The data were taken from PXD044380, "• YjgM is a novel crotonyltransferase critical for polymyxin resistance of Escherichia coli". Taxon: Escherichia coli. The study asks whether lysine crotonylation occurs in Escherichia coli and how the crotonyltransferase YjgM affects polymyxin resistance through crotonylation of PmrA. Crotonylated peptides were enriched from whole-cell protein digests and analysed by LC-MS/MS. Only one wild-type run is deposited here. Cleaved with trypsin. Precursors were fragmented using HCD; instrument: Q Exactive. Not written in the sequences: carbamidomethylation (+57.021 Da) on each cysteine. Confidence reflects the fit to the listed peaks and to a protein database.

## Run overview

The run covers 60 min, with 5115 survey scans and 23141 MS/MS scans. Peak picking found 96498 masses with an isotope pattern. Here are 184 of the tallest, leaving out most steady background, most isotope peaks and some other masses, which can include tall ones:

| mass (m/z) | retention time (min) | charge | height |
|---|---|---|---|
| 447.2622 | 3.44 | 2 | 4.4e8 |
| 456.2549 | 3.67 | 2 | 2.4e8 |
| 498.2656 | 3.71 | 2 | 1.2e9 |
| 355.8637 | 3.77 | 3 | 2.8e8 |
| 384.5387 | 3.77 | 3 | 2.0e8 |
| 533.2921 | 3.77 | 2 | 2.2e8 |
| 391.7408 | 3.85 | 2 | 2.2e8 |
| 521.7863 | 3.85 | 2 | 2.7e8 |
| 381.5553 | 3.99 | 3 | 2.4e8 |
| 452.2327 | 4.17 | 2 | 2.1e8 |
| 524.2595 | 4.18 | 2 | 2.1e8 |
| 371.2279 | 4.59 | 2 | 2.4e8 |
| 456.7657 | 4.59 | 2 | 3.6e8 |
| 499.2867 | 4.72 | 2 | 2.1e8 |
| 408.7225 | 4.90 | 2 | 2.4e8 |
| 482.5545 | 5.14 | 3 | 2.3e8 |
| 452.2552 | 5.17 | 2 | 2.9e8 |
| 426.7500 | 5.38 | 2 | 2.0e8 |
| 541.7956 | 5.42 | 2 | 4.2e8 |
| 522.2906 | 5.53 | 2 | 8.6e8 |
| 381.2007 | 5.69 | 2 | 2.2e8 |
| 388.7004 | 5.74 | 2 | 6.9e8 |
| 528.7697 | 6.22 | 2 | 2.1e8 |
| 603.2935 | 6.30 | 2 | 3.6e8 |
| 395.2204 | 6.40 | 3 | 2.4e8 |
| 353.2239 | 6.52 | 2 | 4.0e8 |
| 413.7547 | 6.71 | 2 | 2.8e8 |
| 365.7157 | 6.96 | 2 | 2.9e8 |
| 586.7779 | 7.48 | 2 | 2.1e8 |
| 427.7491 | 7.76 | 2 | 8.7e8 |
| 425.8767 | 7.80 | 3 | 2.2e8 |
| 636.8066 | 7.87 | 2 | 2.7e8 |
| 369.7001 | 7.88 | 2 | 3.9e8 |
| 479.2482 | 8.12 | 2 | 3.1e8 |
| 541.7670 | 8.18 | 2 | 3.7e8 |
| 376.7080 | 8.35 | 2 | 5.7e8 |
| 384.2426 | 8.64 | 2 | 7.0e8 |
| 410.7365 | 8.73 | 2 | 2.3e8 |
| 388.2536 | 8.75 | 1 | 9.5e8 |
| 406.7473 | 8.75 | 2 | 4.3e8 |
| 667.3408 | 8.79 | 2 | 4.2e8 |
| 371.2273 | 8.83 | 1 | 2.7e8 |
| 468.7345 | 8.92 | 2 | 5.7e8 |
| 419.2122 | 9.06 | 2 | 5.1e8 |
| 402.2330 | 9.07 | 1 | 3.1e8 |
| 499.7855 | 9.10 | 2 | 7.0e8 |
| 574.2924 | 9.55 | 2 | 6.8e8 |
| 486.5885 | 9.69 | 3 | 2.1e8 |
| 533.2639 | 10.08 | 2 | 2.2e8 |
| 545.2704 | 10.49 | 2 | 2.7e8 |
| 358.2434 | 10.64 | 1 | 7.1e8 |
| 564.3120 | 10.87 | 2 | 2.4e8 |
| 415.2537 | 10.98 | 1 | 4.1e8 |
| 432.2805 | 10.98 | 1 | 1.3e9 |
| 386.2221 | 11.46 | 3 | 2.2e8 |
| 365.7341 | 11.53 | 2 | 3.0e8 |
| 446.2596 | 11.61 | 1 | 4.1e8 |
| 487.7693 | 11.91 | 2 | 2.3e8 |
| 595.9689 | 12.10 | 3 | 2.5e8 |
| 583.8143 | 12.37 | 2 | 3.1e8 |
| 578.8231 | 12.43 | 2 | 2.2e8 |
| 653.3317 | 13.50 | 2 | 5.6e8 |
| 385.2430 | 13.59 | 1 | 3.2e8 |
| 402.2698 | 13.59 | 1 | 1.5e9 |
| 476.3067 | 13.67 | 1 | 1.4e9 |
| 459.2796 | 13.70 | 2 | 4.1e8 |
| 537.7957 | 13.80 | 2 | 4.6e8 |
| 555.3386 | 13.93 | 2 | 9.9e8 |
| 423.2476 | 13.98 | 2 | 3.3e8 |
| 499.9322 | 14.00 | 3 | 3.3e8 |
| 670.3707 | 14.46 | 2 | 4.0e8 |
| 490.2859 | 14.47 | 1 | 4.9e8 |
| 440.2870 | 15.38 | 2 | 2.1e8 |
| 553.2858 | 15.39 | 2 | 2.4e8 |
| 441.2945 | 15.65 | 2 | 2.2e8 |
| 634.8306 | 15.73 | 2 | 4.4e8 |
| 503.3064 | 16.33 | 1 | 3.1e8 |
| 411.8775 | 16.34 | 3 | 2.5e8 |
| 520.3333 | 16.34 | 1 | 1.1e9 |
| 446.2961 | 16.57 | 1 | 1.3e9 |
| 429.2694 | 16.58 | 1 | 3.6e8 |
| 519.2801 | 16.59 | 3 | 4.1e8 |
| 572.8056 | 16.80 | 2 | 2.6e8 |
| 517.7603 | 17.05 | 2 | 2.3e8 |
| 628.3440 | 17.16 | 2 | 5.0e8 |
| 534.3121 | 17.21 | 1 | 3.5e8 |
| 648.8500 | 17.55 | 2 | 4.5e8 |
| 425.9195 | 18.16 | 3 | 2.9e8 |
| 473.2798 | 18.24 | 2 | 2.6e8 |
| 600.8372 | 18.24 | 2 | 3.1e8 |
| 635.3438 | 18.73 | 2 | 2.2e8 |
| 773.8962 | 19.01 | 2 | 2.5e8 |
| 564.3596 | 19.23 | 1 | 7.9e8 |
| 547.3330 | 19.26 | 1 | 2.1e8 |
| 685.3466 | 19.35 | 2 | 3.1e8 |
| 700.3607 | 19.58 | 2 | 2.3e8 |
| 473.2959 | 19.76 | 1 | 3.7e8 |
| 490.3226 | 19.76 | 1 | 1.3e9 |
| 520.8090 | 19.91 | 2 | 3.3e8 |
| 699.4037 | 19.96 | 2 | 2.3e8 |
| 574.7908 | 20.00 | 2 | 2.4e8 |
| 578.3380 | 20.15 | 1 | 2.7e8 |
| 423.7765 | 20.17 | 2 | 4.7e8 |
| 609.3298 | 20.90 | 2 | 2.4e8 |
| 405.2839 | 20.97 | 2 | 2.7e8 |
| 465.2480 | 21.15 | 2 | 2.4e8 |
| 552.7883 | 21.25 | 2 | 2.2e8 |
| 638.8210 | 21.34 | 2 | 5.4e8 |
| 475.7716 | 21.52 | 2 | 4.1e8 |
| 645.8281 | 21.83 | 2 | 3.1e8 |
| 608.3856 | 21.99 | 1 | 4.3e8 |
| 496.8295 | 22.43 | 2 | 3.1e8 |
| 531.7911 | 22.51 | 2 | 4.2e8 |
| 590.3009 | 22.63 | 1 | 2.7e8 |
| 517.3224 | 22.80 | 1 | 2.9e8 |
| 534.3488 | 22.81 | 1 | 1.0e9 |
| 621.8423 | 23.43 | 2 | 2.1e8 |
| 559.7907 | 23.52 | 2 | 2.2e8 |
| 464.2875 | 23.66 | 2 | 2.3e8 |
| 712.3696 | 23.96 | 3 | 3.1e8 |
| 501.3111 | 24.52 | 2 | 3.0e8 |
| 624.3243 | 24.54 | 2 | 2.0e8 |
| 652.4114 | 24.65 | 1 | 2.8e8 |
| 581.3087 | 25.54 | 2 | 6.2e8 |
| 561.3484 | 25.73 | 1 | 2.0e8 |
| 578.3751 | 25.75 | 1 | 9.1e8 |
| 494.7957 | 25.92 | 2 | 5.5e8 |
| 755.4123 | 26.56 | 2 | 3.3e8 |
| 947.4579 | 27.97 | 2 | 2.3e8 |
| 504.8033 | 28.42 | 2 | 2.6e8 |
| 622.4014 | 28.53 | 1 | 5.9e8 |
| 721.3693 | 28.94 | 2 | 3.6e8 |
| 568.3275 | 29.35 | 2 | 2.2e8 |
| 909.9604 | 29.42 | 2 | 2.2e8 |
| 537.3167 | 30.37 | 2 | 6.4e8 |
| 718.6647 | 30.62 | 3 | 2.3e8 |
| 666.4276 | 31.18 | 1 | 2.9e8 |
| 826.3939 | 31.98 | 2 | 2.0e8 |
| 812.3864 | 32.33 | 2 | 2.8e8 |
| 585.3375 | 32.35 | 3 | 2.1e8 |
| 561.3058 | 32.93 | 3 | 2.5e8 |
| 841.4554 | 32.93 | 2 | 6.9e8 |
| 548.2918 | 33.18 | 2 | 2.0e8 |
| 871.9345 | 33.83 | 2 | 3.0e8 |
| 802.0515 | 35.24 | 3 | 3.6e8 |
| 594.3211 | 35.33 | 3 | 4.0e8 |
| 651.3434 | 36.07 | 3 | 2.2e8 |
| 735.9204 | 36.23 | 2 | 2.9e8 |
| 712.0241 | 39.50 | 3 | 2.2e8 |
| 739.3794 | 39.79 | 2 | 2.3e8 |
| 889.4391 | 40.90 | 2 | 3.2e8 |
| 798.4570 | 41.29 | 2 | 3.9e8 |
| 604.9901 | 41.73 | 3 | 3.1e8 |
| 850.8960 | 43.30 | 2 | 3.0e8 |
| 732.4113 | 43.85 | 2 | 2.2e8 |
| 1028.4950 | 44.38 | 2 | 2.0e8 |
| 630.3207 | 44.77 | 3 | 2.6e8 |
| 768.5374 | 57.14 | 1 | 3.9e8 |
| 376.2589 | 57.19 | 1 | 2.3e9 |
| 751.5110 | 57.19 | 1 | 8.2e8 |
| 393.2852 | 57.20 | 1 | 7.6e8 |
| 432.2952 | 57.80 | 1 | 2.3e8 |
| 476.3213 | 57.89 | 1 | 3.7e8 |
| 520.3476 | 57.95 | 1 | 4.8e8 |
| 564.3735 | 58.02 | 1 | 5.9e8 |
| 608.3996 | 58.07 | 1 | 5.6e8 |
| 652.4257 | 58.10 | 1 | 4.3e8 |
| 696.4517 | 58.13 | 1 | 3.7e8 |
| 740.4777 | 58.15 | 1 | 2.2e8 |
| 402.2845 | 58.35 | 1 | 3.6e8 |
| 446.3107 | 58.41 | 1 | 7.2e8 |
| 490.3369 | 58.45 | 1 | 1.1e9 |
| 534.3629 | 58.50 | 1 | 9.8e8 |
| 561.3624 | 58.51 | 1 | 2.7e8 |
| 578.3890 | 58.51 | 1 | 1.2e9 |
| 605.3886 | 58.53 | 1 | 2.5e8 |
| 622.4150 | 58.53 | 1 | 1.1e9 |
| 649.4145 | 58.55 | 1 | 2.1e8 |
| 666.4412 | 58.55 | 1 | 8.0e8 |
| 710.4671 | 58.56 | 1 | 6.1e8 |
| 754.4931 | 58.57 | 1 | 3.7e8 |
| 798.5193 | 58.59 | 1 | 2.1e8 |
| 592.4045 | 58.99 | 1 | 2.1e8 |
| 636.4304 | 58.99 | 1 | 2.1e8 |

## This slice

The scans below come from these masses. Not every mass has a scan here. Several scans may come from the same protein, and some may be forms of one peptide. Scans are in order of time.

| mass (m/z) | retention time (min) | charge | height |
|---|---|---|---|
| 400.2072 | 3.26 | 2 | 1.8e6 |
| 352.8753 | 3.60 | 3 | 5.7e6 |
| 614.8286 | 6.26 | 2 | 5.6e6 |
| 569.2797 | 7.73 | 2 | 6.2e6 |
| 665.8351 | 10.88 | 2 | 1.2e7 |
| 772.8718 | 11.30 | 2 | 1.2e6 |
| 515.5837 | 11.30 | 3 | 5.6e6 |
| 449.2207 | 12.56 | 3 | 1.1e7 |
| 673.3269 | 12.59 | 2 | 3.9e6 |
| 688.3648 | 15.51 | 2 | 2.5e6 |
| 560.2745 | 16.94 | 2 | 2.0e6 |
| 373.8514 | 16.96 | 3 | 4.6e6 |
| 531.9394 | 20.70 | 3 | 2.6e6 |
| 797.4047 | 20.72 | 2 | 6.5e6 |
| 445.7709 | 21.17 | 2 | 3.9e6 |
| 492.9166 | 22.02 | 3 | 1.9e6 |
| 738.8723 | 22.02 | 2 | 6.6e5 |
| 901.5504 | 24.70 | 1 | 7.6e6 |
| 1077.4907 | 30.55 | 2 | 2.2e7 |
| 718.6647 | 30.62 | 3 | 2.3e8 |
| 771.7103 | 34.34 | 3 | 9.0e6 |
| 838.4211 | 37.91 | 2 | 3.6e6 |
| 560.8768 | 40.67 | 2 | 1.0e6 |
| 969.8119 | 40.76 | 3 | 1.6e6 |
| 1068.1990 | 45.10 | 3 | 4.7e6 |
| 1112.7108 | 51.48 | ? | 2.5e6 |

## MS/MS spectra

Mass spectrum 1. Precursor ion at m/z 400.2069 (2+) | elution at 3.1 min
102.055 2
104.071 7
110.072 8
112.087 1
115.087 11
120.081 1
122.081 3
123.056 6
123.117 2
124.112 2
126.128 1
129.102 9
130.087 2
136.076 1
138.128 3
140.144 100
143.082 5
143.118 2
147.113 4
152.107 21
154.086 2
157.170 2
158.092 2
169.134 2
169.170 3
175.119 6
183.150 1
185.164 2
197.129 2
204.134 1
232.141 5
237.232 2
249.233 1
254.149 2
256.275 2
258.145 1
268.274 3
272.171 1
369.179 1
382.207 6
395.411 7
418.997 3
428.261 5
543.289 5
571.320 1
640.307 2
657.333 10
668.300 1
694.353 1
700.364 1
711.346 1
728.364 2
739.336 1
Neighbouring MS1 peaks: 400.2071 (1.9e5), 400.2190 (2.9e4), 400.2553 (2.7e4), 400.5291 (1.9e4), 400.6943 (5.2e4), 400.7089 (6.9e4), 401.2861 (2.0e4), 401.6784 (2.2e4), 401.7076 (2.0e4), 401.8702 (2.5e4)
Possible peptides: {"AANDK(cr)GR": 0.99}
From: Oxygen-insensitive NAD(P)H nitroreductase (nfsB, P38489)
Ions assigned: {"a2": 115.087, "y5": 657.333, "y1": 175.119, "y3": 428.261, "b2": 143.082, "y4": 543.289, "y2": 232.141, "y5-NH3": 640.307, "y6": 728.364, "y1-NH3": 158.092, "y6-NH3": 711.346, "immonium R-NH3": 112.087}

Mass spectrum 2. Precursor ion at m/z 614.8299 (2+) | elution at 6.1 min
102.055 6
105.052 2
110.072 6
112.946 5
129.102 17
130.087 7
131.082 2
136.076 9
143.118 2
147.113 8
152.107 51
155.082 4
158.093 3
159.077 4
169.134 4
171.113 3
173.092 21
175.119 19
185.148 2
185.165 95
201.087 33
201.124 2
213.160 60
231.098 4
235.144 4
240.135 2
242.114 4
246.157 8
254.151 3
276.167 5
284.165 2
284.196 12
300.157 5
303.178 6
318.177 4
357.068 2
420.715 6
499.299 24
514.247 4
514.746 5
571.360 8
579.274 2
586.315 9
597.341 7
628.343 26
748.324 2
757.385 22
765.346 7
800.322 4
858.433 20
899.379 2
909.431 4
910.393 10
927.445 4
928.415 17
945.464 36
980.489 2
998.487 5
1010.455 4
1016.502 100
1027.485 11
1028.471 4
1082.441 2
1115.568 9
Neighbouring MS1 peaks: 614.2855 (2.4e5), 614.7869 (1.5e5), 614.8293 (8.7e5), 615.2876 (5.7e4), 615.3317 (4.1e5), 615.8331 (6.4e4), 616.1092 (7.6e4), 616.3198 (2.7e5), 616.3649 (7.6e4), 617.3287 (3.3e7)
Possible peptides: {"IVASTEEGK(cr)AR": 0.90}
From: Oxygen-insensitive NAD(P)H nitroreductase (nfsB, P38489)
Ions assigned: {"y9": 1016.502, "a2": 185.165, "b2": 213.160, "y8": 945.464, "y5": 628.343, "y4": 499.299, "y6": 757.385, "y7": 858.433, "y1": 175.119, "b3": 284.196, "y10": 1115.568, "y2": 246.157, "immonium E": 102.055, "y7-H2O(2+)": 420.715, "y9-H2O": 998.487, "internal-TE": 231.098, "internal-AS": 159.077, "internal-VA": 171.113, "internal-GK(cr)": 254.151, "y1-NH3": 158.093, "internal-VA-CO": 143.118, "internal-AS-CO": 131.082}

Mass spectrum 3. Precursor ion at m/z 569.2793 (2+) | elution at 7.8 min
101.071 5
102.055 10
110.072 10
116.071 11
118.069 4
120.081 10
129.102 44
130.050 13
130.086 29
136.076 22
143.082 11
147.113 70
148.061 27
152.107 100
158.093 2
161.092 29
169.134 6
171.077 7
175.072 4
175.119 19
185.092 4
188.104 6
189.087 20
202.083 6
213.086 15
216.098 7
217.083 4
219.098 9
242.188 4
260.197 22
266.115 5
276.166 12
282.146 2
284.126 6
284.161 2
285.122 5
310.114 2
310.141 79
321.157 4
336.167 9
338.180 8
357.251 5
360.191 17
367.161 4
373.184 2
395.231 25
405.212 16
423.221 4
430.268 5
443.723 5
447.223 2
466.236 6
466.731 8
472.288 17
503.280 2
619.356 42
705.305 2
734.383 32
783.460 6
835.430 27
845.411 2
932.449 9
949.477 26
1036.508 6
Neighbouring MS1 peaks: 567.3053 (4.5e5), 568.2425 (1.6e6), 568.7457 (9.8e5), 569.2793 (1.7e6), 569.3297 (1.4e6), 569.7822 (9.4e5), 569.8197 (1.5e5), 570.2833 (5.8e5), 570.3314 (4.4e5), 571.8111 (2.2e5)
Possible peptides: {"TSNTDFK(cr)TR": 0.99}
From: Uncharacterized electron transport protein YkgF (ykgF, P77536)
Ions assigned: {"y4": 619.356, "y5": 734.383, "a2": 161.092, "y6": 835.430, "y7": 949.477, "b2": 189.087, "y1": 175.119, "y3": 472.288, "y2": 276.166, "immonium F": 120.081, "y7-NH3": 932.449, "y7-NH3(2+)": 466.731, "b2-H2O": 171.077, "y7-H2O(2+)": 466.236, "y8": 1036.508, "b3-H2O": 285.122, "y1-NH3": 158.093}

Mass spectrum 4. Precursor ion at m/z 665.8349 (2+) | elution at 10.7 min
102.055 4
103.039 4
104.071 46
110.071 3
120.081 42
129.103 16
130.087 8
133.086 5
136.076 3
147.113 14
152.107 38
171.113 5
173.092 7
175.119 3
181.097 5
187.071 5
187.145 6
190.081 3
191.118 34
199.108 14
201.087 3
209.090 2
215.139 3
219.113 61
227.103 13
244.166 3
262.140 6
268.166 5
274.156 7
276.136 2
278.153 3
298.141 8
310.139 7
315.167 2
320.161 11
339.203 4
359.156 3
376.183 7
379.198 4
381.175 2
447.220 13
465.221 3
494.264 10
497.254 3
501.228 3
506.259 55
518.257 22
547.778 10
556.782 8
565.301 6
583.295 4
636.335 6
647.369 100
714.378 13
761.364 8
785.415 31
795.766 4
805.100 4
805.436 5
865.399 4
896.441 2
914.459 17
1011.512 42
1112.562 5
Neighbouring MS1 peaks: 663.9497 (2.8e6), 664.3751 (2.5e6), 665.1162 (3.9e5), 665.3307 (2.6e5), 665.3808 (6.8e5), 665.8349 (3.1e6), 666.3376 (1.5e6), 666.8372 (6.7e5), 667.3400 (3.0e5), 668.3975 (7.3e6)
Possible peptides: {"FATPEAK(cr)AANDK": 0.99}
From: Oxygen-insensitive NAD(P)H nitroreductase (nfsB, P38489)
Ions assigned: {"b2": 219.113, "y9(2+)": 506.259, "y9": 1011.512, "immonium F": 120.081, "a2": 191.118, "y7": 785.415, "y5": 518.257, "y8": 914.459, "y1-H2O": 129.103, "internal-TP": 199.108, "y1": 147.113, "y6": 714.378, "y4": 447.220, "internal-PE": 227.103, "b3": 320.161, "y10-H2O(2+)": 547.778, "internal-PEAK(cr)": 494.264, "y1-NH3": 130.087, "internal-PEA": 298.141, "y10(2+)": 556.782, "y3": 376.183, "internal-AT": 173.092, "internal-PEAK(cr)A": 565.301, "y2": 262.140, "internal-PEAK(cr)AA": 636.335, "internal-AK(cr)": 268.166, "y10": 1112.562, "internal-TP-H2O": 181.097, "internal-TP-CO": 171.113, "internal-AK(cr)A": 339.203, "y11-H2O(2+)": 583.295, "immonium E": 102.055, "y5-NH3": 501.228, "y3-NH3": 359.156, "y9-H2O(2+)": 497.254, "internal-EA": 201.087, "internal-PE-H2O": 209.090, "y8-H2O": 896.441}

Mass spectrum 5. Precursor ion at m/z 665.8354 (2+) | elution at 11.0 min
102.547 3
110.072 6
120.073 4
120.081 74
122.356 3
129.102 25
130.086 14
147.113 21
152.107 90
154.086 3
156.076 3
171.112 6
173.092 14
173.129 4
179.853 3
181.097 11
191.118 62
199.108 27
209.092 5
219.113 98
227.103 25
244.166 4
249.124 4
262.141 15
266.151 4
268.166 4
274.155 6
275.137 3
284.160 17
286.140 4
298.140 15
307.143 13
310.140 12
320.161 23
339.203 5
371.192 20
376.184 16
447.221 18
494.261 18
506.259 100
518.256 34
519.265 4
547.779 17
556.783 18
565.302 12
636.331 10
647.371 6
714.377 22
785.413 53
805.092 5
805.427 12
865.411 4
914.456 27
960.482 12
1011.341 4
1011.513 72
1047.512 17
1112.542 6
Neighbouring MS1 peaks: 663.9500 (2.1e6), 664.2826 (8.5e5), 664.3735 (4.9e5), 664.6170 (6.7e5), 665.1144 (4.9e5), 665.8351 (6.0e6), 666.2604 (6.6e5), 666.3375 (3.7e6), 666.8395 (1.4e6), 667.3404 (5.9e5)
Same precursor as scan 4 and at about the same time. Recurring here: that scan's y4, y5, y6, y7, y8, y9, y9(2+) and y10(2+).
Possible peptides: {"FATPEAK(cr)AANDK": 0.99}
From: Oxygen-insensitive NAD(P)H nitroreductase (nfsB, P38489)
Ions assigned: {"y9(2+)": 506.259, "b2": 219.113, "immonium F": 120.081, "y9": 1011.513, "a2": 191.118, "y7": 785.413, "y5": 518.256, "y8": 914.456, "internal-TP": 199.108, "y1-H2O": 129.102, "internal-PE": 227.103, "b3": 320.161, "y6": 714.377, "y1": 147.113, "internal-PEAK(cr)": 494.261, "y4": 447.221, "y10(2+)": 556.783, "y10-H2O(2+)": 547.779, "y3": 376.184, "y2": 262.141, "internal-PEA": 298.140, "internal-AT": 173.092, "y1-NH3": 130.086, "internal-PEAK(cr)A": 565.302, "internal-TP-H2O": 181.097, "internal-PEAK(cr)AA": 636.331, "internal-TP-CO": 171.112, "internal-AK(cr)A": 339.203, "internal-PE-H2O": 209.092, "internal-AK(cr)": 268.166}

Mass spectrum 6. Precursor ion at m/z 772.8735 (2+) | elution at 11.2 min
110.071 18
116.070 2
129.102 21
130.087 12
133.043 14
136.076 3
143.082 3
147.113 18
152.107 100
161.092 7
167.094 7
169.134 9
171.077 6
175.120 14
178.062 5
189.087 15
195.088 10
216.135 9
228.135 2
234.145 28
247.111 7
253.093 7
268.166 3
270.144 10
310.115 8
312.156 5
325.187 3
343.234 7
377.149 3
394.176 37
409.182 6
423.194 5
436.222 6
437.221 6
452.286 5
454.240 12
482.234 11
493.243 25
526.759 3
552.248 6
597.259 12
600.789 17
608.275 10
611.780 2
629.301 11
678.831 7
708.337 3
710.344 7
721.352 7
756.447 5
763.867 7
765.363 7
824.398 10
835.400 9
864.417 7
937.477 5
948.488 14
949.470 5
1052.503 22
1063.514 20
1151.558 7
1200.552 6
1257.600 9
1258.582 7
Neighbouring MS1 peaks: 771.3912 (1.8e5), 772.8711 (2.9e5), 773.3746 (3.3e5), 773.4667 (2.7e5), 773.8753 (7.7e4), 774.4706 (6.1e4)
Possible peptides: {"STVGHDLNLDVCSK": 0.99}
From: Large ribosomal subunit protein bL31 (rpmE, P0A7N0)
Ions assigned: {"y3": 394.176, "y2": 234.145, "y4": 493.243, "b10": 1052.503, "y1-H2O": 129.102, "y9": 1063.514, "y1": 147.113, "immonium H": 110.071, "y10(2+)": 600.789, "b2": 189.087, "y8": 948.488, "immonium C(cam)": 133.043, "b6": 597.259, "y1-NH3": 130.087, "a5": 454.240, "y11(2+)": 629.301, "b5": 482.234, "b8": 824.398, "b3-H2O": 270.144, "internal-GH": 195.088, "y5": 608.275, "y7": 835.400, "y11": 1257.600, "y2-H2O": 216.135, "internal-GHD": 310.115, "y12(2+)": 678.831, "b7": 710.344, "precursor-H2O(2+)": 763.867, "a2": 161.092, "b11": 1151.558, "internal-GH-CO": 167.094, "internal-HD": 253.093, "y6": 721.352, "b2-H2O": 171.077, "internal-VGHD": 409.182, "y10": 1200.552, "b9": 937.477, "b10(2+)": 526.759, "y3-NH3": 377.149, "internal-LN": 228.135}

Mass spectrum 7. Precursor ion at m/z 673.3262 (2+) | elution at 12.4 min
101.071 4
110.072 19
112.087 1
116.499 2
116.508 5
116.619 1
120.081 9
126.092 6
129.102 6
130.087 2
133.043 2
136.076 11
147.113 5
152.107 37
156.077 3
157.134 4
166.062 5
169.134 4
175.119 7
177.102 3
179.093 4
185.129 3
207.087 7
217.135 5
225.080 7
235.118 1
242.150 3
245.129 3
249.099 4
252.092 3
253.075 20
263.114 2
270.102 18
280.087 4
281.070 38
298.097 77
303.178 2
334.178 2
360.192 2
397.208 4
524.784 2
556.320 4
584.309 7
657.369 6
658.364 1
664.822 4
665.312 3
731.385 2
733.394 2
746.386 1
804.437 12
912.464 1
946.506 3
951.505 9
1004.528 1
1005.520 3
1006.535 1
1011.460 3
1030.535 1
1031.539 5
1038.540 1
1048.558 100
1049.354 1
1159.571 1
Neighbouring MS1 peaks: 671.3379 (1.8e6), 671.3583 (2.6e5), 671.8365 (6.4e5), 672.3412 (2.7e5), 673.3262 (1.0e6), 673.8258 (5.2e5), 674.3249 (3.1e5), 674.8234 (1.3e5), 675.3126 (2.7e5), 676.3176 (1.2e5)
Possible peptides: {"CHPFFTGK(cr)QR": 0.99}
From: Large ribosomal subunit protein bL31 (rpmE, P0A7N0)
Ions assigned: {"y8": 1048.558, "b2": 298.097, "immonium H": 110.072, "a2": 270.102, "y6": 804.437, "y7": 951.505, "immonium F": 120.081, "y1": 175.119, "y9-H2O(2+)": 584.309, "y5": 657.369, "y8-NH3": 1031.539, "internal-PF-CO": 217.135, "immonium Q": 101.071, "y4": 556.320, "b2-H2O": 280.087, "internal-PF": 245.129, "y8(2+)": 524.784, "a1": 133.043, "y2": 303.178, "immonium R-NH3": 112.087, "internal-HP": 235.118, "internal-PFFTGK(cr)": 746.386}

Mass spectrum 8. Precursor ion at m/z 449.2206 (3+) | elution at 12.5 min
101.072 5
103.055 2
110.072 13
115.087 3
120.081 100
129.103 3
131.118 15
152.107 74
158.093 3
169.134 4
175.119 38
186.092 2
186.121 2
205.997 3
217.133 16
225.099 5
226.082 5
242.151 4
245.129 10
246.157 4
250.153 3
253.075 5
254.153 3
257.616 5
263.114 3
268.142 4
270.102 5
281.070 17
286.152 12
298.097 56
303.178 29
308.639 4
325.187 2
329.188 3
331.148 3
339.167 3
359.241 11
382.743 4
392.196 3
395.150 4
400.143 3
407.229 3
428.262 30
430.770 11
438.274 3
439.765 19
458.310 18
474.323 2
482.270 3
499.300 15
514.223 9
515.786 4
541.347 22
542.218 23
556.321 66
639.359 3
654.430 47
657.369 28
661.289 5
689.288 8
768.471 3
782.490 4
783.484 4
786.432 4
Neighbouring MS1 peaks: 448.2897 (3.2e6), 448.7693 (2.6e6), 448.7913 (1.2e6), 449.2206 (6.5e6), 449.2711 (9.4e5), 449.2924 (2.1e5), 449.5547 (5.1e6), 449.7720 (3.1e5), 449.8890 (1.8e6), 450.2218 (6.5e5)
Same neutral mass as scan 7, at another charge and at about the same time. Shared peaks include scan 7's b2, y1, y2, y4 and y5.
Possible peptides: {"CHPFFTGK(cr)QR": 0.99}
From: Large ribosomal subunit protein bL31 (rpmE, P0A7N0)
Ions assigned: {"immonium F": 120.081, "y4": 556.321, "b2": 298.097, "y1": 175.119, "y2": 303.178, "y5": 657.369, "b4": 542.218, "internal-PF-CO": 217.133, "y3": 499.300, "immonium H": 110.072, "y2-NH3": 286.152, "internal-PF": 245.129, "a4": 514.223, "b5": 689.288, "immonium Q": 101.072, "a2": 270.102, "a5": 661.289, "b3": 395.150, "y6-H2O": 786.432, "y1-NH3": 158.093, "y3-NH3": 482.270, "y5-H2O": 639.359, "y3(2+)": 250.153, "y5(2+)": 329.188, "internal-GK(cr)": 254.153, "internal-PFF": 392.196, "internal-K(cr)Q": 325.187}

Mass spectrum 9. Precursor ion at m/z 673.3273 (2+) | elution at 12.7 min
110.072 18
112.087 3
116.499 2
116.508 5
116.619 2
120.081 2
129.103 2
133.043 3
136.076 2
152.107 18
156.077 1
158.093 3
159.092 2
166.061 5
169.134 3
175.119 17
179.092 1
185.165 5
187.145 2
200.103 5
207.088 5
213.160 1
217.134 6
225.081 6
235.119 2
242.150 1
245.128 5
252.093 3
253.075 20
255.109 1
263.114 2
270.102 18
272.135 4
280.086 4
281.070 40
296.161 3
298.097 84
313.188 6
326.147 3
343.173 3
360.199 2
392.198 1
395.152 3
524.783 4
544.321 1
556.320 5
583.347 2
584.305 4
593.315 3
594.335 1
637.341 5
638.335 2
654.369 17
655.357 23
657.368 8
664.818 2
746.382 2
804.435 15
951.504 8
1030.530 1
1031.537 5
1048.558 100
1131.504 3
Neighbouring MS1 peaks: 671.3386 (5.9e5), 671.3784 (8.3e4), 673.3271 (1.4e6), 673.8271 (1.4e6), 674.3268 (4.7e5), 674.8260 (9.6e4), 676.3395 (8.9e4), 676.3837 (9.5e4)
Same neutral mass as scan 8, at another charge and at about the same time. Shared peaks include that scan's b2, b3, y1, y4 and y5.
Possible peptides: {"CHPFFTGK(cr)QR": 0.95}
From: Large ribosomal subunit protein bL31 (rpmE, P0A7N0)
Ions assigned: {"y8": 1048.558, "b2": 298.097, "immonium H": 110.072, "a2": 270.102, "y1": 175.119, "y6": 804.435, "y7": 951.504, "y5": 657.368, "internal-PF-CO": 217.134, "internal-PF": 245.128, "y8-NH3": 1031.537, "y4": 556.320, "y9-H2O(2+)": 584.305, "y8(2+)": 524.783, "b2-H2O": 280.086, "y1-NH3": 158.093, "b3": 395.152, "a1": 133.043, "immonium R-NH3": 112.087, "y9(2+)": 593.315, "precursor-NH3(2+)": 664.818, "immonium F": 120.081, "internal-HP": 235.119, "internal-PFF": 392.198}

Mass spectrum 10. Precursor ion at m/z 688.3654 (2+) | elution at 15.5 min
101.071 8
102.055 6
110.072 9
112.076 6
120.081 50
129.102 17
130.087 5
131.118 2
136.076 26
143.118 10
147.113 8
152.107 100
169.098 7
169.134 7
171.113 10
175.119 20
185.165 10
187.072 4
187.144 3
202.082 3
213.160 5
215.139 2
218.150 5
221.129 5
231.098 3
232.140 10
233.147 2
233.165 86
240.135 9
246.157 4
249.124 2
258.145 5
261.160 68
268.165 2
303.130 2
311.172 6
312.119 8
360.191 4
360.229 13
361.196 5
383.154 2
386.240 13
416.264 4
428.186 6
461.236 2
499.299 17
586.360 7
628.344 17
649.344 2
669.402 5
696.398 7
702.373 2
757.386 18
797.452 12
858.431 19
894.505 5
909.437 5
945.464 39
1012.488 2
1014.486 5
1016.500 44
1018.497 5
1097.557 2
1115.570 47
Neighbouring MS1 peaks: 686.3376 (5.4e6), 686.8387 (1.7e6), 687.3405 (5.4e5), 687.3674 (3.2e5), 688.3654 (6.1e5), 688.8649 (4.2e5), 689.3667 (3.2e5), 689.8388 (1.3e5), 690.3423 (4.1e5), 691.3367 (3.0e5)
Against scan 2, the neutral mass is about 147.07 Da heavier. The peaks in common include scan 2's y2, y4, y5, y6, y7, y8, y9 and y10. Moved by the same mass: scan 2's b2 to 360.229 (b3 here).
Possible peptides: {"FIVASTEEGK(cr)AR": 0.90}
From: Oxygen-insensitive NAD(P)H nitroreductase (nfsB, P38489)
Ions assigned: {"a2": 233.165, "b2": 261.160, "immonium F": 120.081, "y10": 1115.570, "y9": 1016.500, "y8": 945.464, "y1": 175.119, "y7": 858.431, "y6": 757.386, "y5": 628.344, "y4": 499.299, "b3": 360.229, "internal-VA": 171.113, "internal-IV-CO": 185.165, "internal-VA-CO": 143.118, "internal-VAS-H2O": 240.135, "immonium E": 102.055, "internal-IV": 213.160, "internal-VAS": 258.145, "internal-EG": 187.072, "y2": 246.157, "internal-TE": 231.098, "y10-H2O": 1097.557, "internal-K(cr)A": 268.165}

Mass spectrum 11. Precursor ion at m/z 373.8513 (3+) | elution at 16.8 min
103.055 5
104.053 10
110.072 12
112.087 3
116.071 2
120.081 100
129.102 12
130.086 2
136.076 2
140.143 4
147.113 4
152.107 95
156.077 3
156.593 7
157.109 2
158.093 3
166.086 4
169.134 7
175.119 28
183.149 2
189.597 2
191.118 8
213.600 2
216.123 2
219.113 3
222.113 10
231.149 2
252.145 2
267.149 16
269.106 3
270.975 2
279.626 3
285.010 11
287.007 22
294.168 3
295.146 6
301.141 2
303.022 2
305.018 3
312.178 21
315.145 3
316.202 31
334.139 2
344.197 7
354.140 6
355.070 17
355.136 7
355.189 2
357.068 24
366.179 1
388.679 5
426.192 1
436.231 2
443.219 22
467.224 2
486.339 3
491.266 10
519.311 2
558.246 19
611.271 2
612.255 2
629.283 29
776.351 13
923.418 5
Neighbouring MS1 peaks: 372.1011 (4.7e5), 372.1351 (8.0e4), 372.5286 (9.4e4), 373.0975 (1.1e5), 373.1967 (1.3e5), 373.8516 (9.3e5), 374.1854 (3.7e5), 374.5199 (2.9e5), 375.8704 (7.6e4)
Possible peptides: {"K(cr)FFADMHR": 0.99}
From: Oxygen-insensitive NAD(P)H nitroreductase (nfsB, P38489)
Ions assigned: {"immonium F": 120.081, "a2": 316.202, "y5": 629.283, "y1": 175.119, "y3": 443.219, "y2": 312.178, "y4": 558.246, "internal-FF-CO": 267.149, "y6": 776.351, "immonium H": 110.072, "y3(2+)": 222.113, "immonium M": 104.053, "b3": 491.266, "internal-FA-CO": 191.118, "b2": 344.197, "y2(2+)": 156.593, "a1": 169.134, "internal-FF": 295.146, "y7": 923.418, "y6(2+)": 388.679, "y5(2+)": 315.145, "y2-H2O": 294.168, "internal-FA": 219.113, "y4(2+)": 279.626, "y1-NH3": 158.093, "internal-MH": 269.106, "immonium R-NH3": 112.087, "internal-FAD": 334.139, "y5-H2O": 611.271, "y5-NH3": 612.255, "y1-H2O": 157.109, "y3-NH3(2+)": 213.600, "y3-NH3": 426.192, "internal-FFA": 366.179}

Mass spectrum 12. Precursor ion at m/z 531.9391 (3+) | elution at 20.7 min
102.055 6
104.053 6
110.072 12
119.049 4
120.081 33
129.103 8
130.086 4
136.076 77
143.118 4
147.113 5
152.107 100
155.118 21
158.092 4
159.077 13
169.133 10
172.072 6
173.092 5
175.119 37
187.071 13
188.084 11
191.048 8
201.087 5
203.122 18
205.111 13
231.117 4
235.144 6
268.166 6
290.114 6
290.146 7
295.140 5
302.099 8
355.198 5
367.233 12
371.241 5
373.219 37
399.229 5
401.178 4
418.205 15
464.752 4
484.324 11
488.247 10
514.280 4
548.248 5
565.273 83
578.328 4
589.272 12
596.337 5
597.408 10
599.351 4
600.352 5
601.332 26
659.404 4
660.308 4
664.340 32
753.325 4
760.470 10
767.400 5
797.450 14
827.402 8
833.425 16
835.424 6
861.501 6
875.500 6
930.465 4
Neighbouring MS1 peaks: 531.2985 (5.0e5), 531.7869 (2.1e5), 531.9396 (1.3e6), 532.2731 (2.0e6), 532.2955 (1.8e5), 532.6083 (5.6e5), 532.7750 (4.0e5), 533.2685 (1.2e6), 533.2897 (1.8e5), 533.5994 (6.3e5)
Possible peptides: {"VAK(cr)SAAGNYVFNER": 0.99}
From: Oxygen-insensitive NAD(P)H nitroreductase (nfsB, P38489)
Ions assigned: {"y4": 565.273, "immonium Y": 136.076, "y1": 175.119, "immonium F": 120.081, "y5": 664.340, "y3": 418.205, "b3": 367.233, "y6": 827.402, "immonium E": 102.055, "b8": 767.400, "b6": 596.337, "internal-AK(cr)S": 355.198, "y4-NH3": 548.248, "y1-NH3": 158.092, "y3-NH3": 401.178, "a2": 143.118, "b9": 930.465, "b6-H2O": 578.328}

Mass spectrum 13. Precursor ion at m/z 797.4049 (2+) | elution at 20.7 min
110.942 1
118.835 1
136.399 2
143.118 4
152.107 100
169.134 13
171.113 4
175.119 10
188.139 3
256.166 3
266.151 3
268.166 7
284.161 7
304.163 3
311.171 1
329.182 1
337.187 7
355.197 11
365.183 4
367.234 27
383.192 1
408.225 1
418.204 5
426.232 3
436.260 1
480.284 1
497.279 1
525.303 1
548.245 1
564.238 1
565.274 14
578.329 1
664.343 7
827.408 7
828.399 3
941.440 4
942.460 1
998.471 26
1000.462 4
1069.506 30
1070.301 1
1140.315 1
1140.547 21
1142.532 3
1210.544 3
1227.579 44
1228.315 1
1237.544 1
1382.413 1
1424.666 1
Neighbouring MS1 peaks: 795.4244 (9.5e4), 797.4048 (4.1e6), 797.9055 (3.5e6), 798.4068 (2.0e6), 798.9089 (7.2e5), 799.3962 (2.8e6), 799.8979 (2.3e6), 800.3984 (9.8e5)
The same neutral mass as scan 12, in a different charge state and at about the same time. Shared peaks include that scan's b3, y1, y3, y4, y5 and y6.
Possible peptides: {"VAK(cr)SAAGNYVFNER": 0.99}
From: Oxygen-insensitive NAD(P)H nitroreductase (nfsB, P38489)
Ions assigned: {"y11": 1227.579, "y9": 1069.506, "b3": 367.234, "y8": 998.471, "y10": 1140.547, "y4": 565.274, "internal-AK(cr)S": 355.197, "y1": 175.119, "y5": 664.343, "internal-K(cr)S": 284.161, "internal-AK(cr)": 268.166, "internal-AK(cr)S-H2O": 337.187, "y6": 827.408, "y3": 418.204, "a2": 143.118, "b2": 171.113, "internal-K(cr)S-H2O": 266.151, "internal-K(cr)S-CO": 256.166, "y11-NH3": 1210.544, "y2": 304.163, "internal-AK(cr)SA": 426.232, "b5": 525.303, "b4-H2O": 436.260, "b6-H2O": 578.329, "y4-NH3": 548.245}

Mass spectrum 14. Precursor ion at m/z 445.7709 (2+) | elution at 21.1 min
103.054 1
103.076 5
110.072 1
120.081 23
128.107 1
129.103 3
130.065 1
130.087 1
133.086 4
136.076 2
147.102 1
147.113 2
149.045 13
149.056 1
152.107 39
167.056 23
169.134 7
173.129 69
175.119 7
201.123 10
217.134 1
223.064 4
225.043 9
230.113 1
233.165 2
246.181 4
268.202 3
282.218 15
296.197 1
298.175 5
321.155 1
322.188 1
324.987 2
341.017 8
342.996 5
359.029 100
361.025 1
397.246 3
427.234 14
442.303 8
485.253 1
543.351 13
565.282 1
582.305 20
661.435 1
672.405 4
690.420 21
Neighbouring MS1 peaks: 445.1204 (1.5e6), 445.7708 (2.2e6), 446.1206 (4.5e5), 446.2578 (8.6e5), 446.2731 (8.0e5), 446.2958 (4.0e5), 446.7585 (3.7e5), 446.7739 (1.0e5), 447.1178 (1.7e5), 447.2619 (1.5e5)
Possible peptides: {"SLFTK(cr)VK": 0.99}
From: Ribosomal RNA large subunit methyltransferase E (rlmE, P0C0R8)
Ions assigned: {"a2": 173.129, "immonium F": 120.081, "y5": 690.420, "y4": 543.351, "b2": 201.123, "y3": 442.303, "y2": 246.181, "y5-H2O": 672.405, "y1-H2O": 129.103, "internal-TK(cr)V": 397.246, "y1": 147.113, "y1-NH3": 130.087}

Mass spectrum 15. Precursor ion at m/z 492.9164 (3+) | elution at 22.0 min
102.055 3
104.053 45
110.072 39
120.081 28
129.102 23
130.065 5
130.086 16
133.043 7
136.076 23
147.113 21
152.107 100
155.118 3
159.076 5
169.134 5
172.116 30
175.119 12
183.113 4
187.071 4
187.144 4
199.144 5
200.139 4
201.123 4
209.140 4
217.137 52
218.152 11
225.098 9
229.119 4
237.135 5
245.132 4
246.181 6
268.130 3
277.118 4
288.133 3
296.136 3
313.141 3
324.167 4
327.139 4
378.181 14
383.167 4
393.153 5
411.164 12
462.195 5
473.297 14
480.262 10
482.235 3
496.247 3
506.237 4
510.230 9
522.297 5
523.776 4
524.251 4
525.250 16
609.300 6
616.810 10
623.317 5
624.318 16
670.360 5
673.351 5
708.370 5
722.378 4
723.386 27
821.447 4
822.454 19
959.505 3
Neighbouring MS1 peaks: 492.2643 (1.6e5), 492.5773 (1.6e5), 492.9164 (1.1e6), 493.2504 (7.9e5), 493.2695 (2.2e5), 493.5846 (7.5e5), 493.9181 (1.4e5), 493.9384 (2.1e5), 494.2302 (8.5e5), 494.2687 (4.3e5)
Possible peptides: {"MLDASHVVVFCAK": 0.99}
From: Oxygen-insensitive NAD(P)H nitroreductase (nfsB, P38489)
Ions assigned: {"a2": 217.137, "immonium M": 104.053, "immonium H": 110.072, "immonium F": 120.081, "y6": 723.386, "y1-H2O": 129.102, "y1": 147.113, "y7": 822.454, "y1-NH3": 130.086, "y5": 624.318, "y4": 525.250, "y3": 378.181, "internal-DASH": 411.164, "y2": 218.152, "y8(2+)": 480.262, "y11(2+)": 616.810, "internal-SH": 225.098, "immonium C(cam)": 133.043, "internal-HV": 237.135, "internal-VV": 199.144, "y12(2+)": 673.351, "internal-AS": 159.076, "y2-NH3": 201.123, "internal-LD": 229.119, "y2-H2O": 200.139, "y9(2+)": 523.776, "internal-HV-CO": 209.140, "b2": 245.132, "internal-SHV": 324.167, "internal-DA": 187.071, "internal-ASH": 296.136, "y8": 959.505}

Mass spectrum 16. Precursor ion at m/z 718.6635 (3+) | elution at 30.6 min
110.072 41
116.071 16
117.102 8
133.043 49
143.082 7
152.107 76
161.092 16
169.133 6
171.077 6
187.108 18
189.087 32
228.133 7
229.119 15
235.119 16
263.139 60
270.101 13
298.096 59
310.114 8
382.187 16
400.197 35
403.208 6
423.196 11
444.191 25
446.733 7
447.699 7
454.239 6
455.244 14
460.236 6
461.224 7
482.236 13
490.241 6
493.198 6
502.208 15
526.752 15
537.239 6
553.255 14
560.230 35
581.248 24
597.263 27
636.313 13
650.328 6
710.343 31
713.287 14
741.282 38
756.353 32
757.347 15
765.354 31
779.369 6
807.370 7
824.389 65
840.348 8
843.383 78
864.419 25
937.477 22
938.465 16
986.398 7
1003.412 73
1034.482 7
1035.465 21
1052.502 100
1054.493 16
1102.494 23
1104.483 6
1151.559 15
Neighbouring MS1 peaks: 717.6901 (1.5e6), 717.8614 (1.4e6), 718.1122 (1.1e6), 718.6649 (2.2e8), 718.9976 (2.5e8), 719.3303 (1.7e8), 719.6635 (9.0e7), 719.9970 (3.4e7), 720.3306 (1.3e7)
Against scan 6, the neutral mass is about 609.24 Da heavier. Recurring here: scan 6's b5, b6, b7, b8, b9, b10, b10(2+) and b11. Moved by the same mass: that scan's y1 to 756.353 (y5 here), y2 to 843.383 (y6 here), y3 to 1003.412 (y7 here), y4 to 1102.494 (y8 here).
Possible peptides: {"STVGHDLNLDVCSK(cr)CHPF": 0.90}
From: Large ribosomal subunit protein bL31 (rpmE, P0A7N0)
Ions assigned: {"b10": 1052.502, "y6": 843.383, "y7": 1003.412, "b8": 824.389, "y2": 263.139, "internal-CH": 298.096, "immonium C(cam)": 133.043, "immonium H": 110.072, "y3": 400.197, "y4": 560.230, "b2": 189.087, "y5": 756.353, "b7": 710.343, "b6": 597.263, "internal-CSK(cr)": 444.191, "internal-SK(cr)CH": 581.248, "y8": 1102.494, "b9": 937.477, "b10-NH3": 1035.465, "a2": 161.092, "internal-HP": 235.119, "y3-H2O": 382.187, "b10(2+)": 526.752, "b11": 1151.559, "y7(2+)": 502.208, "internal-DL": 229.119, "b5": 482.236, "internal-CH-CO": 270.101, "internal-GHDL": 423.196, "internal-GHD": 310.114, "b8-NH3": 807.370, "internal-LN": 228.133, "y7-NH3": 986.398, "b10-H2O": 1034.482, "y7-H2O(2+)": 493.198, "a5": 454.239, "b9-H2O(2+)": 460.236, "y12(2+)": 779.369, "b2-H2O": 171.077}

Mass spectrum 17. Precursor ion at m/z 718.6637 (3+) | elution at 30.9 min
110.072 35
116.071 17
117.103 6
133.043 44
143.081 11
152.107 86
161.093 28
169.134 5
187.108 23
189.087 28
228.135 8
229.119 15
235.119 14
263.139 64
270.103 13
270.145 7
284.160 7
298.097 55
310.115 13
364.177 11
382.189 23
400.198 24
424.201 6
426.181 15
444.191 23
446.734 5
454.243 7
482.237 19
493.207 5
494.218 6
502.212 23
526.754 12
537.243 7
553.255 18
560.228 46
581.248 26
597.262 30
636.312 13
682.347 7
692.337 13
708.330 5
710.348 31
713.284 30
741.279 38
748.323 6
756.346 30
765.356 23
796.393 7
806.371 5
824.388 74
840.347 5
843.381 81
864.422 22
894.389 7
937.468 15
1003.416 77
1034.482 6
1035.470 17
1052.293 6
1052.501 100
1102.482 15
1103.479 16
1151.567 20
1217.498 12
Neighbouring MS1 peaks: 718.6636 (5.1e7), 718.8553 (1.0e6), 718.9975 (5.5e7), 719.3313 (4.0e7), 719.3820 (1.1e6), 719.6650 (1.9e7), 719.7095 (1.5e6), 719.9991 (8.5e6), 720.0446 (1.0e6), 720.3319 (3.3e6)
Same precursor as scan 16 and at about the same time. Recurring here: scan 16's y2, y3, y4, y5, y6, y7, y7(2+) and y8.
Possible peptides: {"STVGHDLNLDVCSK(cr)CHPF": 0.90}
From: Large ribosomal subunit protein bL31 (rpmE, P0A7N0)
Ions assigned: {"b10": 1052.501, "y6": 843.381, "y7": 1003.416, "b8": 824.388, "y2": 263.139, "internal-CH": 298.097, "y4": 560.228, "immonium C(cam)": 133.043, "immonium H": 110.072, "b7": 710.348, "y5": 756.346, "b6": 597.262, "b2": 189.087, "a2": 161.093, "internal-SK(cr)CH": 581.248, "y3": 400.198, "y7(2+)": 502.212, "y3-H2O": 382.189, "internal-CSK(cr)": 444.191, "b11": 1151.567, "b5": 482.237, "b10-NH3": 1035.470, "y8 13C": 1103.479, "internal-DL": 229.119, "y8": 1102.482, "b9": 937.468, "internal-CSK(cr)-H2O": 426.181, "internal-HP": 235.119, "b7-H2O": 692.337, "internal-GHD": 310.115, "internal-CH-CO": 270.103, "b10(2+)": 526.754, "y9": 1217.498, "internal-LN": 228.135, "a7": 682.347, "a8": 796.393, "a5": 454.243, "b3-H2O": 270.145, "internal-SK(cr)": 284.160, "b10-H2O": 1034.482, "internal-K(cr)CH": 494.218, "b8-H2O": 806.371, "y7-H2O(2+)": 493.207}

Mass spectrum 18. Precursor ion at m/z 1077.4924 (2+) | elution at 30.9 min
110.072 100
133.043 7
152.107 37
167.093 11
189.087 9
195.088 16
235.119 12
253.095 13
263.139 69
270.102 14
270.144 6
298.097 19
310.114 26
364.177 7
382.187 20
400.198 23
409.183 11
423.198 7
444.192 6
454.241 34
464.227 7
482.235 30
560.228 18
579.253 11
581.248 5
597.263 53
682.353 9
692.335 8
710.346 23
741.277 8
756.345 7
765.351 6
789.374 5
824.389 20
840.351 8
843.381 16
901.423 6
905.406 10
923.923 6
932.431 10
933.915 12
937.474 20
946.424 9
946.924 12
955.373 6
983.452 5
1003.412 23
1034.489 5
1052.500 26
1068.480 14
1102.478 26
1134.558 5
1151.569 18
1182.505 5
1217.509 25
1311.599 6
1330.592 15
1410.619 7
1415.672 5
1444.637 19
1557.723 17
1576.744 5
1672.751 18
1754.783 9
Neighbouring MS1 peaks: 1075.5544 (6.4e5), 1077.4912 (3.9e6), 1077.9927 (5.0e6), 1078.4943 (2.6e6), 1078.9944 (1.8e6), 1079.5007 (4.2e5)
The same neutral mass as scan 17, in a different charge state and at about the same time. Shared peaks include scan 17's y2, y3, y4, y5, y6, y7, y8 and y9.
Possible peptides: {"STVGHDLNLDVCSK(cr)CHPF": 0.90}
From: Large ribosomal subunit protein bL31 (rpmE, P0A7N0)
Ions assigned: {"immonium H": 110.072, "y2": 263.139, "b6": 597.263, "a5": 454.241, "b5": 482.235, "internal-GHD": 310.114, "y8": 1102.478, "b10": 1052.500, "y9": 1217.509, "y7": 1003.412, "y3": 400.198, "b7": 710.346, "b9": 937.474, "y3-H2O": 382.187, "b8": 824.389, "internal-CH": 298.097, "y11": 1444.637, "b11": 1151.569, "y13": 1672.751, "y4": 560.228, "y12": 1557.723, "y6": 843.381, "internal-GH": 195.088, "y10": 1330.592, "internal-CH-CO": 270.102, "precursor-H2O(2+)": 1068.480, "internal-HD": 253.095, "internal-HP": 235.119, "y15(2+)": 933.915, "b16(2+) 13C": 946.924, "b6-H2O": 579.253, "internal-VGHD": 409.183, "internal-GH-CO": 167.093, "y14(2+)": 905.406, "b16(2+)": 946.424, "a7": 682.353, "b15": 1754.783, "b2": 189.087, "b7-H2O": 692.335, "b5-H2O": 464.227, "y5": 756.345, "internal-GHDL": 423.198, "immonium C(cam)": 133.043, "internal-CSK(cr)": 444.192, "b3-H2O": 270.144, "b12": 1311.599, "y16(2+)": 983.452, "b10-H2O": 1034.489, "b14-H2O": 1576.744, "internal-SK(cr)CH": 581.248, "b14-NH3(2+)": 789.374}

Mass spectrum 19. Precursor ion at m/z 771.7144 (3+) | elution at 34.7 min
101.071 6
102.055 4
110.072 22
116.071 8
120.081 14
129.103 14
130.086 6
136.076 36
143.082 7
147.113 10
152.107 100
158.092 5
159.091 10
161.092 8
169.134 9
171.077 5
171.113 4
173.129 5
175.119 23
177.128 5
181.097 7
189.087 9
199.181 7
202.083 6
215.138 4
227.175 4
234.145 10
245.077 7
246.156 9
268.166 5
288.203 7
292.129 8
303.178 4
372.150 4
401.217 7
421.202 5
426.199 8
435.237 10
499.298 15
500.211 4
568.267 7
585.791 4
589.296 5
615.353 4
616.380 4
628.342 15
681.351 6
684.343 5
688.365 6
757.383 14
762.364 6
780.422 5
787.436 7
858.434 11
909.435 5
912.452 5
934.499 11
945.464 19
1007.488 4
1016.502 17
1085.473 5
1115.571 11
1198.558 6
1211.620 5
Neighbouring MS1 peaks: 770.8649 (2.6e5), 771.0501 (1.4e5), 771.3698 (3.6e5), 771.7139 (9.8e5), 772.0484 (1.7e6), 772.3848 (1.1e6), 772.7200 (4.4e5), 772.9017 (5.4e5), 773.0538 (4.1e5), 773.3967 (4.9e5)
Relative to scan 10, this peptide measures about 937.41 Da heavier. Shared peaks include that scan's y2, y4, y5, y6, y7, y8, y9 and y10. Shifted by that mass: that scan's b2 to 1198.558 (b10 here).
Possible peptides: {"STNSQPWHFIVASTEEGK(cr)AR": 0.90}
From: Oxygen-insensitive NAD(P)H nitroreductase (nfsB, P38489)
Ions assigned: {"y1": 175.119, "immonium H": 110.072, "y8": 945.464, "y9": 1016.502, "y4": 499.298, "y5": 628.342, "y6": 757.383, "immonium F": 120.081, "y7": 858.434, "y10": 1115.571, "immonium W": 159.091, "b2": 189.087, "y2": 246.156, "a2": 161.092, "internal-PWHF": 568.267, "immonium Q": 101.071, "internal-PWHFI": 681.351, "y12(2+)": 688.365, "b10": 1198.558, "b9": 1085.473, "b2-H2O": 171.077, "internal-PWHFIV": 780.422, "y11-NH3": 1211.620, "y1-NH3": 158.092, "internal-PWH": 421.202, "immonium E": 102.055, "b5-H2O": 500.211, "b4-H2O": 372.150}

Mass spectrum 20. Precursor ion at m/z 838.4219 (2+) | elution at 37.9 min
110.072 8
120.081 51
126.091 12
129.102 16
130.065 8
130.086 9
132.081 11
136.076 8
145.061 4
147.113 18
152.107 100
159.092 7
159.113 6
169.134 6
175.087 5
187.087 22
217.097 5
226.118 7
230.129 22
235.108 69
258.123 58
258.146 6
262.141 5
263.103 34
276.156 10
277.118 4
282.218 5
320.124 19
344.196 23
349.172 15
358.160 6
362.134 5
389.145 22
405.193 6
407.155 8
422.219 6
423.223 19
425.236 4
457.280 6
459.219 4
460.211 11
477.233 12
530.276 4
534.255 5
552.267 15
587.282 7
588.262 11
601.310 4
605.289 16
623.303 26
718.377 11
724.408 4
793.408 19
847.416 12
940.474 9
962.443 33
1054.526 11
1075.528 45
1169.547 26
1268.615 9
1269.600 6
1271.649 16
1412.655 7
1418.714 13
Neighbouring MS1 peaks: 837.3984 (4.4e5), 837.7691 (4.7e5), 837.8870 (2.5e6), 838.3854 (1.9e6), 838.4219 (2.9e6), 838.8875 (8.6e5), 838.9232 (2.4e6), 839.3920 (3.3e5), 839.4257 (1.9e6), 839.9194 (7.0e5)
Possible peptides: {"AWFK(cr)LDEIQQSDK": 0.99}
From: Ribosomal RNA large subunit methyltransferase E (rlmE, P0C0R8)
Ions assigned: {"b2": 258.123, "immonium F": 120.081, "y9": 1075.528, "y8": 962.443, "internal-FK(cr)": 344.196, "a2": 230.129, "y1": 147.113, "y10": 1271.649, "y5": 605.289, "y1-H2O": 129.102, "y3": 349.172, "y11": 1418.714, "y7": 847.416, "y4": 477.233, "b8-NH3": 1054.526, "y6": 718.377, "y5-NH3": 588.262, "y1-NH3": 130.086, "immonium W": 159.092, "y5-H2O": 587.282, "b3": 405.193, "internal-LDE": 358.160, "internal-FK(cr)L": 457.280, "y2": 262.141, "b4": 601.310, "internal-WFK(cr)": 530.276, "y4-H2O": 459.219}

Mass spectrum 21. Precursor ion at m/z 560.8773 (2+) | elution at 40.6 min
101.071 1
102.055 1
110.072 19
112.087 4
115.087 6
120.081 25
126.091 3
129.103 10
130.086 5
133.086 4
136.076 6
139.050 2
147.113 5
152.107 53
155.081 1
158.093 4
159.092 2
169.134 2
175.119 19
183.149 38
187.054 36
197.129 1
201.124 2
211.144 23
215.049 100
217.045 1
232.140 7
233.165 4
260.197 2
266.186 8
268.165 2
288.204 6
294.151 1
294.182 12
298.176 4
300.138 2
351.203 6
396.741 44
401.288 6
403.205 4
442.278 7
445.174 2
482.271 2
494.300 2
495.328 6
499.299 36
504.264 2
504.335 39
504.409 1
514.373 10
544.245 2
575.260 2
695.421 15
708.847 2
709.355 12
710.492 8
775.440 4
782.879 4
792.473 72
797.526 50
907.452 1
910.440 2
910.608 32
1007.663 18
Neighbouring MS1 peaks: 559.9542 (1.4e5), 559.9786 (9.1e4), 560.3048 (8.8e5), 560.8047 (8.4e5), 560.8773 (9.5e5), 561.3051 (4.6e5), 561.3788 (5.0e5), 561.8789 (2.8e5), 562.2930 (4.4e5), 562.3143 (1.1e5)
Possible peptides: {"IPLSK(cr)LILR": 0.99}
From: Uncharacterized electron transport protein YkgF (ykgF, P77536)
Ions assigned: {"y6": 797.526, "y8(2+)": 504.335, "a2": 183.149, "y7": 910.608, "b2": 211.144, "y1": 175.119, "y8": 1007.663, "y4": 514.373, "y5": 710.492, "y3": 401.288, "y2": 288.204, "y8-H2O(2+)": 495.328, "y1-NH3": 158.093, "immonium R-NH3": 112.087, "internal-PLS": 298.176, "internal-PLSK(cr)": 494.300}

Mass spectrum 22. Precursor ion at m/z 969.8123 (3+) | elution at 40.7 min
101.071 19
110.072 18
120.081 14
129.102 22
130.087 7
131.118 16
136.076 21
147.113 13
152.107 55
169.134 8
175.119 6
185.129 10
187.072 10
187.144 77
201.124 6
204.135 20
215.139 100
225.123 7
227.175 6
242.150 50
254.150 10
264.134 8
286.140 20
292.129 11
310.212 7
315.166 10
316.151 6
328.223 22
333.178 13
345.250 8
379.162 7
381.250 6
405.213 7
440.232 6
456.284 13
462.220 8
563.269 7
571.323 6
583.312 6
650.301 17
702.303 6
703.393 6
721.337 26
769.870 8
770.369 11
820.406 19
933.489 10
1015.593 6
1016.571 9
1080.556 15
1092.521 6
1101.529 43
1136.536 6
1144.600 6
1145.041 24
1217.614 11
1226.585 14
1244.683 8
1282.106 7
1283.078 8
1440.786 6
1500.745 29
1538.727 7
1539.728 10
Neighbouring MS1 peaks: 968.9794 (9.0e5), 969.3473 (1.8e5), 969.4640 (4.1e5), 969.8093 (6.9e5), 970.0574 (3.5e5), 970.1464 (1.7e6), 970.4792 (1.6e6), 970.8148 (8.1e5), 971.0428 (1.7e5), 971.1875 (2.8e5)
Possible peptides: {"TLLQYSPSSTNSQPWHFIVASTEEGK": 0.99}
From: Oxygen-insensitive NAD(P)H nitroreductase (nfsB, P38489)
Ions assigned: {"b2": 215.139, "a2": 187.144, "internal-LQ": 242.150, "y20(2+)": 1101.529, "y13": 1500.745, "y7": 721.337, "y21(2+)": 1145.041, "y1-H2O": 129.102, "b3": 328.223, "immonium Y": 136.076, "y2": 204.135, "y8": 820.406, "immonium Q": 101.071, "immonium H": 110.072, "y6": 650.301, "y10": 1080.556, "y22(2+)": 1226.585, "immonium F": 120.081, "y3": 333.178, "y1": 147.113, "b4": 456.284, "y11": 1217.614, "internal-QY": 292.129, "internal-EG": 187.072, "y9": 933.489, "y3-H2O": 315.166, "y4": 462.220, "internal-QY-CO": 264.134, "internal-LQY": 405.213, "y5": 563.269, "y1-NH3": 130.087, "b3-H2O": 310.212, "internal-QYS": 379.162, "y3-NH3": 316.151, "y20-H2O(2+)": 1092.521, "internal-LL": 227.175, "y21-NH3(2+)": 1136.536}

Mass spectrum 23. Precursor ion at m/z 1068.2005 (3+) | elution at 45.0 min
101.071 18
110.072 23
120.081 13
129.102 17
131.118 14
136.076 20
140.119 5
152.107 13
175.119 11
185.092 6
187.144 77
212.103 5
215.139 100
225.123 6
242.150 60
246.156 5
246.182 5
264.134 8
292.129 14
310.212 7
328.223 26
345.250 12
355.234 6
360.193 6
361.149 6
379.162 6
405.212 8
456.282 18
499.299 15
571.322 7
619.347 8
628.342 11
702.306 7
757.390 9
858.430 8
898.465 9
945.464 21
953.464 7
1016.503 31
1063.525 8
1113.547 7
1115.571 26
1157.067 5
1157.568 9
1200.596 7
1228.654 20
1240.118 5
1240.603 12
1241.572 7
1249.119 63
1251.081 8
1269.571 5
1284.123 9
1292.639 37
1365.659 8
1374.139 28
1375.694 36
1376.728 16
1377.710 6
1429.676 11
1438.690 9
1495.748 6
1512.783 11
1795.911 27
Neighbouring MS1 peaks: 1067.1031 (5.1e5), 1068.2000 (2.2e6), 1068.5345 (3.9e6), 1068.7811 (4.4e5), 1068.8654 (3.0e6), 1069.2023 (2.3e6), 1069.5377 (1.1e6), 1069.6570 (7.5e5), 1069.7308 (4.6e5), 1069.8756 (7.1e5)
Compared with scan 19, this peptide measures about 889.46 Da heavier. Shared peaks include scan 19's y2, y4, y5, y6, y7, y8, y9 and y10.
Possible peptides: {"TLLQYSPSSTNSQPWHFIVASTEEGK(cr)AR": 0.99}
From: Oxygen-insensitive NAD(P)H nitroreductase (nfsB, P38489)
Ions assigned: {"b2": 215.139, "a2": 187.144, "y22(2+)": 1249.119, "internal-LQ": 242.150, "y9": 1016.503, "y15": 1795.911, "y10": 1115.571, "b3": 328.223, "immonium H": 110.072, "y8": 945.464, "y11": 1228.654, "immonium Y": 136.076, "b4": 456.282, "immonium Q": 101.071, "y4": 499.299, "internal-QY": 292.129, "immonium F": 120.081, "y22-NH3(2+)": 1240.603, "y1": 175.119, "y13": 1512.783, "y5": 628.342, "y25-NH3(2+)": 1429.676, "y15(2+)": 898.465, "y20(2+) 13C": 1157.568, "y23-NH3(2+)": 1284.123, "y6": 757.390, "y7": 858.430, "internal-QY-CO": 264.134, "internal-LQY": 405.212, "b5": 619.347, "y19(2+)": 1113.547, "b3-H2O": 310.212, "internal-QYS": 379.162, "internal-LLQ": 355.234, "y13-NH3": 1495.748, "internal-SP": 185.092, "internal-QYS-H2O": 361.149, "y20(2+)": 1157.067, "y2": 246.156}

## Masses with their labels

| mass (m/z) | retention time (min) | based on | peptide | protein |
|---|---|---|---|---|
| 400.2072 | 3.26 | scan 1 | AANDK(cr)GR | nfsB |
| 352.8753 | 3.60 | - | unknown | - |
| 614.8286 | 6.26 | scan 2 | IVASTEEGK(cr)AR | nfsB |
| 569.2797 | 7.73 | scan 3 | TSNTDFK(cr)TR | ykgF |
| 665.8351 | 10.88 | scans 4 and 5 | FATPEAK(cr)AANDK | nfsB |
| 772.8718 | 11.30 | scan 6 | STVGHDLNLDVCSK | rpmE |
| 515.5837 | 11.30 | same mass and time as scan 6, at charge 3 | STVGHDLNLDVCSK | rpmE |
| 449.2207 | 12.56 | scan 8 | CHPFFTGK(cr)QR | rpmE |
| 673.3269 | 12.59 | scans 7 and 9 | CHPFFTGK(cr)QR | rpmE |
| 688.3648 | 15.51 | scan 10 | FIVASTEEGK(cr)AR | nfsB |
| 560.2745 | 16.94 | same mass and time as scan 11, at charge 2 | K(cr)FFADMHR | nfsB |
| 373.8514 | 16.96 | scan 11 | K(cr)FFADMHR | nfsB |
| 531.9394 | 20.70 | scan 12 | VAK(cr)SAAGNYVFNER | nfsB |
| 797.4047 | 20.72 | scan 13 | VAK(cr)SAAGNYVFNER | nfsB |
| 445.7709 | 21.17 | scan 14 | SLFTK(cr)VK | rlmE |
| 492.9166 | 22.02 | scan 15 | MLDASHVVVFCAK | nfsB |
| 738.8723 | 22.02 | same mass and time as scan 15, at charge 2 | MLDASHVVVFCAK | nfsB |
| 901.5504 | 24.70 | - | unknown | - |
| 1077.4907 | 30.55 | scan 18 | STVGHDLNLDVCSK(cr)CHPF | rpmE |
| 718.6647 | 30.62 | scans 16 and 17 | STVGHDLNLDVCSK(cr)CHPF | rpmE |
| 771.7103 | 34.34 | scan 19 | STNSQPWHFIVASTEEGK(cr)AR | nfsB |
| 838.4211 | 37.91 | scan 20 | AWFK(cr)LDEIQQSDK | rlmE |
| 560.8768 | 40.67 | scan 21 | IPLSK(cr)LILR | ykgF |
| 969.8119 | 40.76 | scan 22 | TLLQYSPSSTNSQPWHFIVASTEEGK | nfsB |
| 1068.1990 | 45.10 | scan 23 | TLLQYSPSSTNSQPWHFIVASTEEGK(cr)AR | nfsB |
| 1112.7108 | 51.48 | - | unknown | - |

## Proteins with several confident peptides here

- Scans 1, 2, 4, 5, 10, 11, 12, 13, 15, 19, 22 and 23: 10 peptides of Oxygen-insensitive NAD(P)H nitroreductase (nfsB, P38489). These scans cover residues 32-73, 75-87 and 108-129 of its 217 residues.
- Scans 3 and 21: 2 peptides of Uncharacterized electron transport protein YkgF (ykgF, P77536). These scans cover residues 5-13 and 376-384 of its 475 residues.
- Scans 6, 7, 8, 9, 16, 17 and 18: 3 peptides of Large ribosomal subunit protein bL31 (rpmE, P0A7N0). These scans cover residues 26-49 of its 70 residues.
- Scans 14 and 20: 2 peptides of Ribosomal RNA large subunit methyltransferase E (rlmE, P0C0R8). These scans cover residues 35-47 and 180-186 of its 209 residues.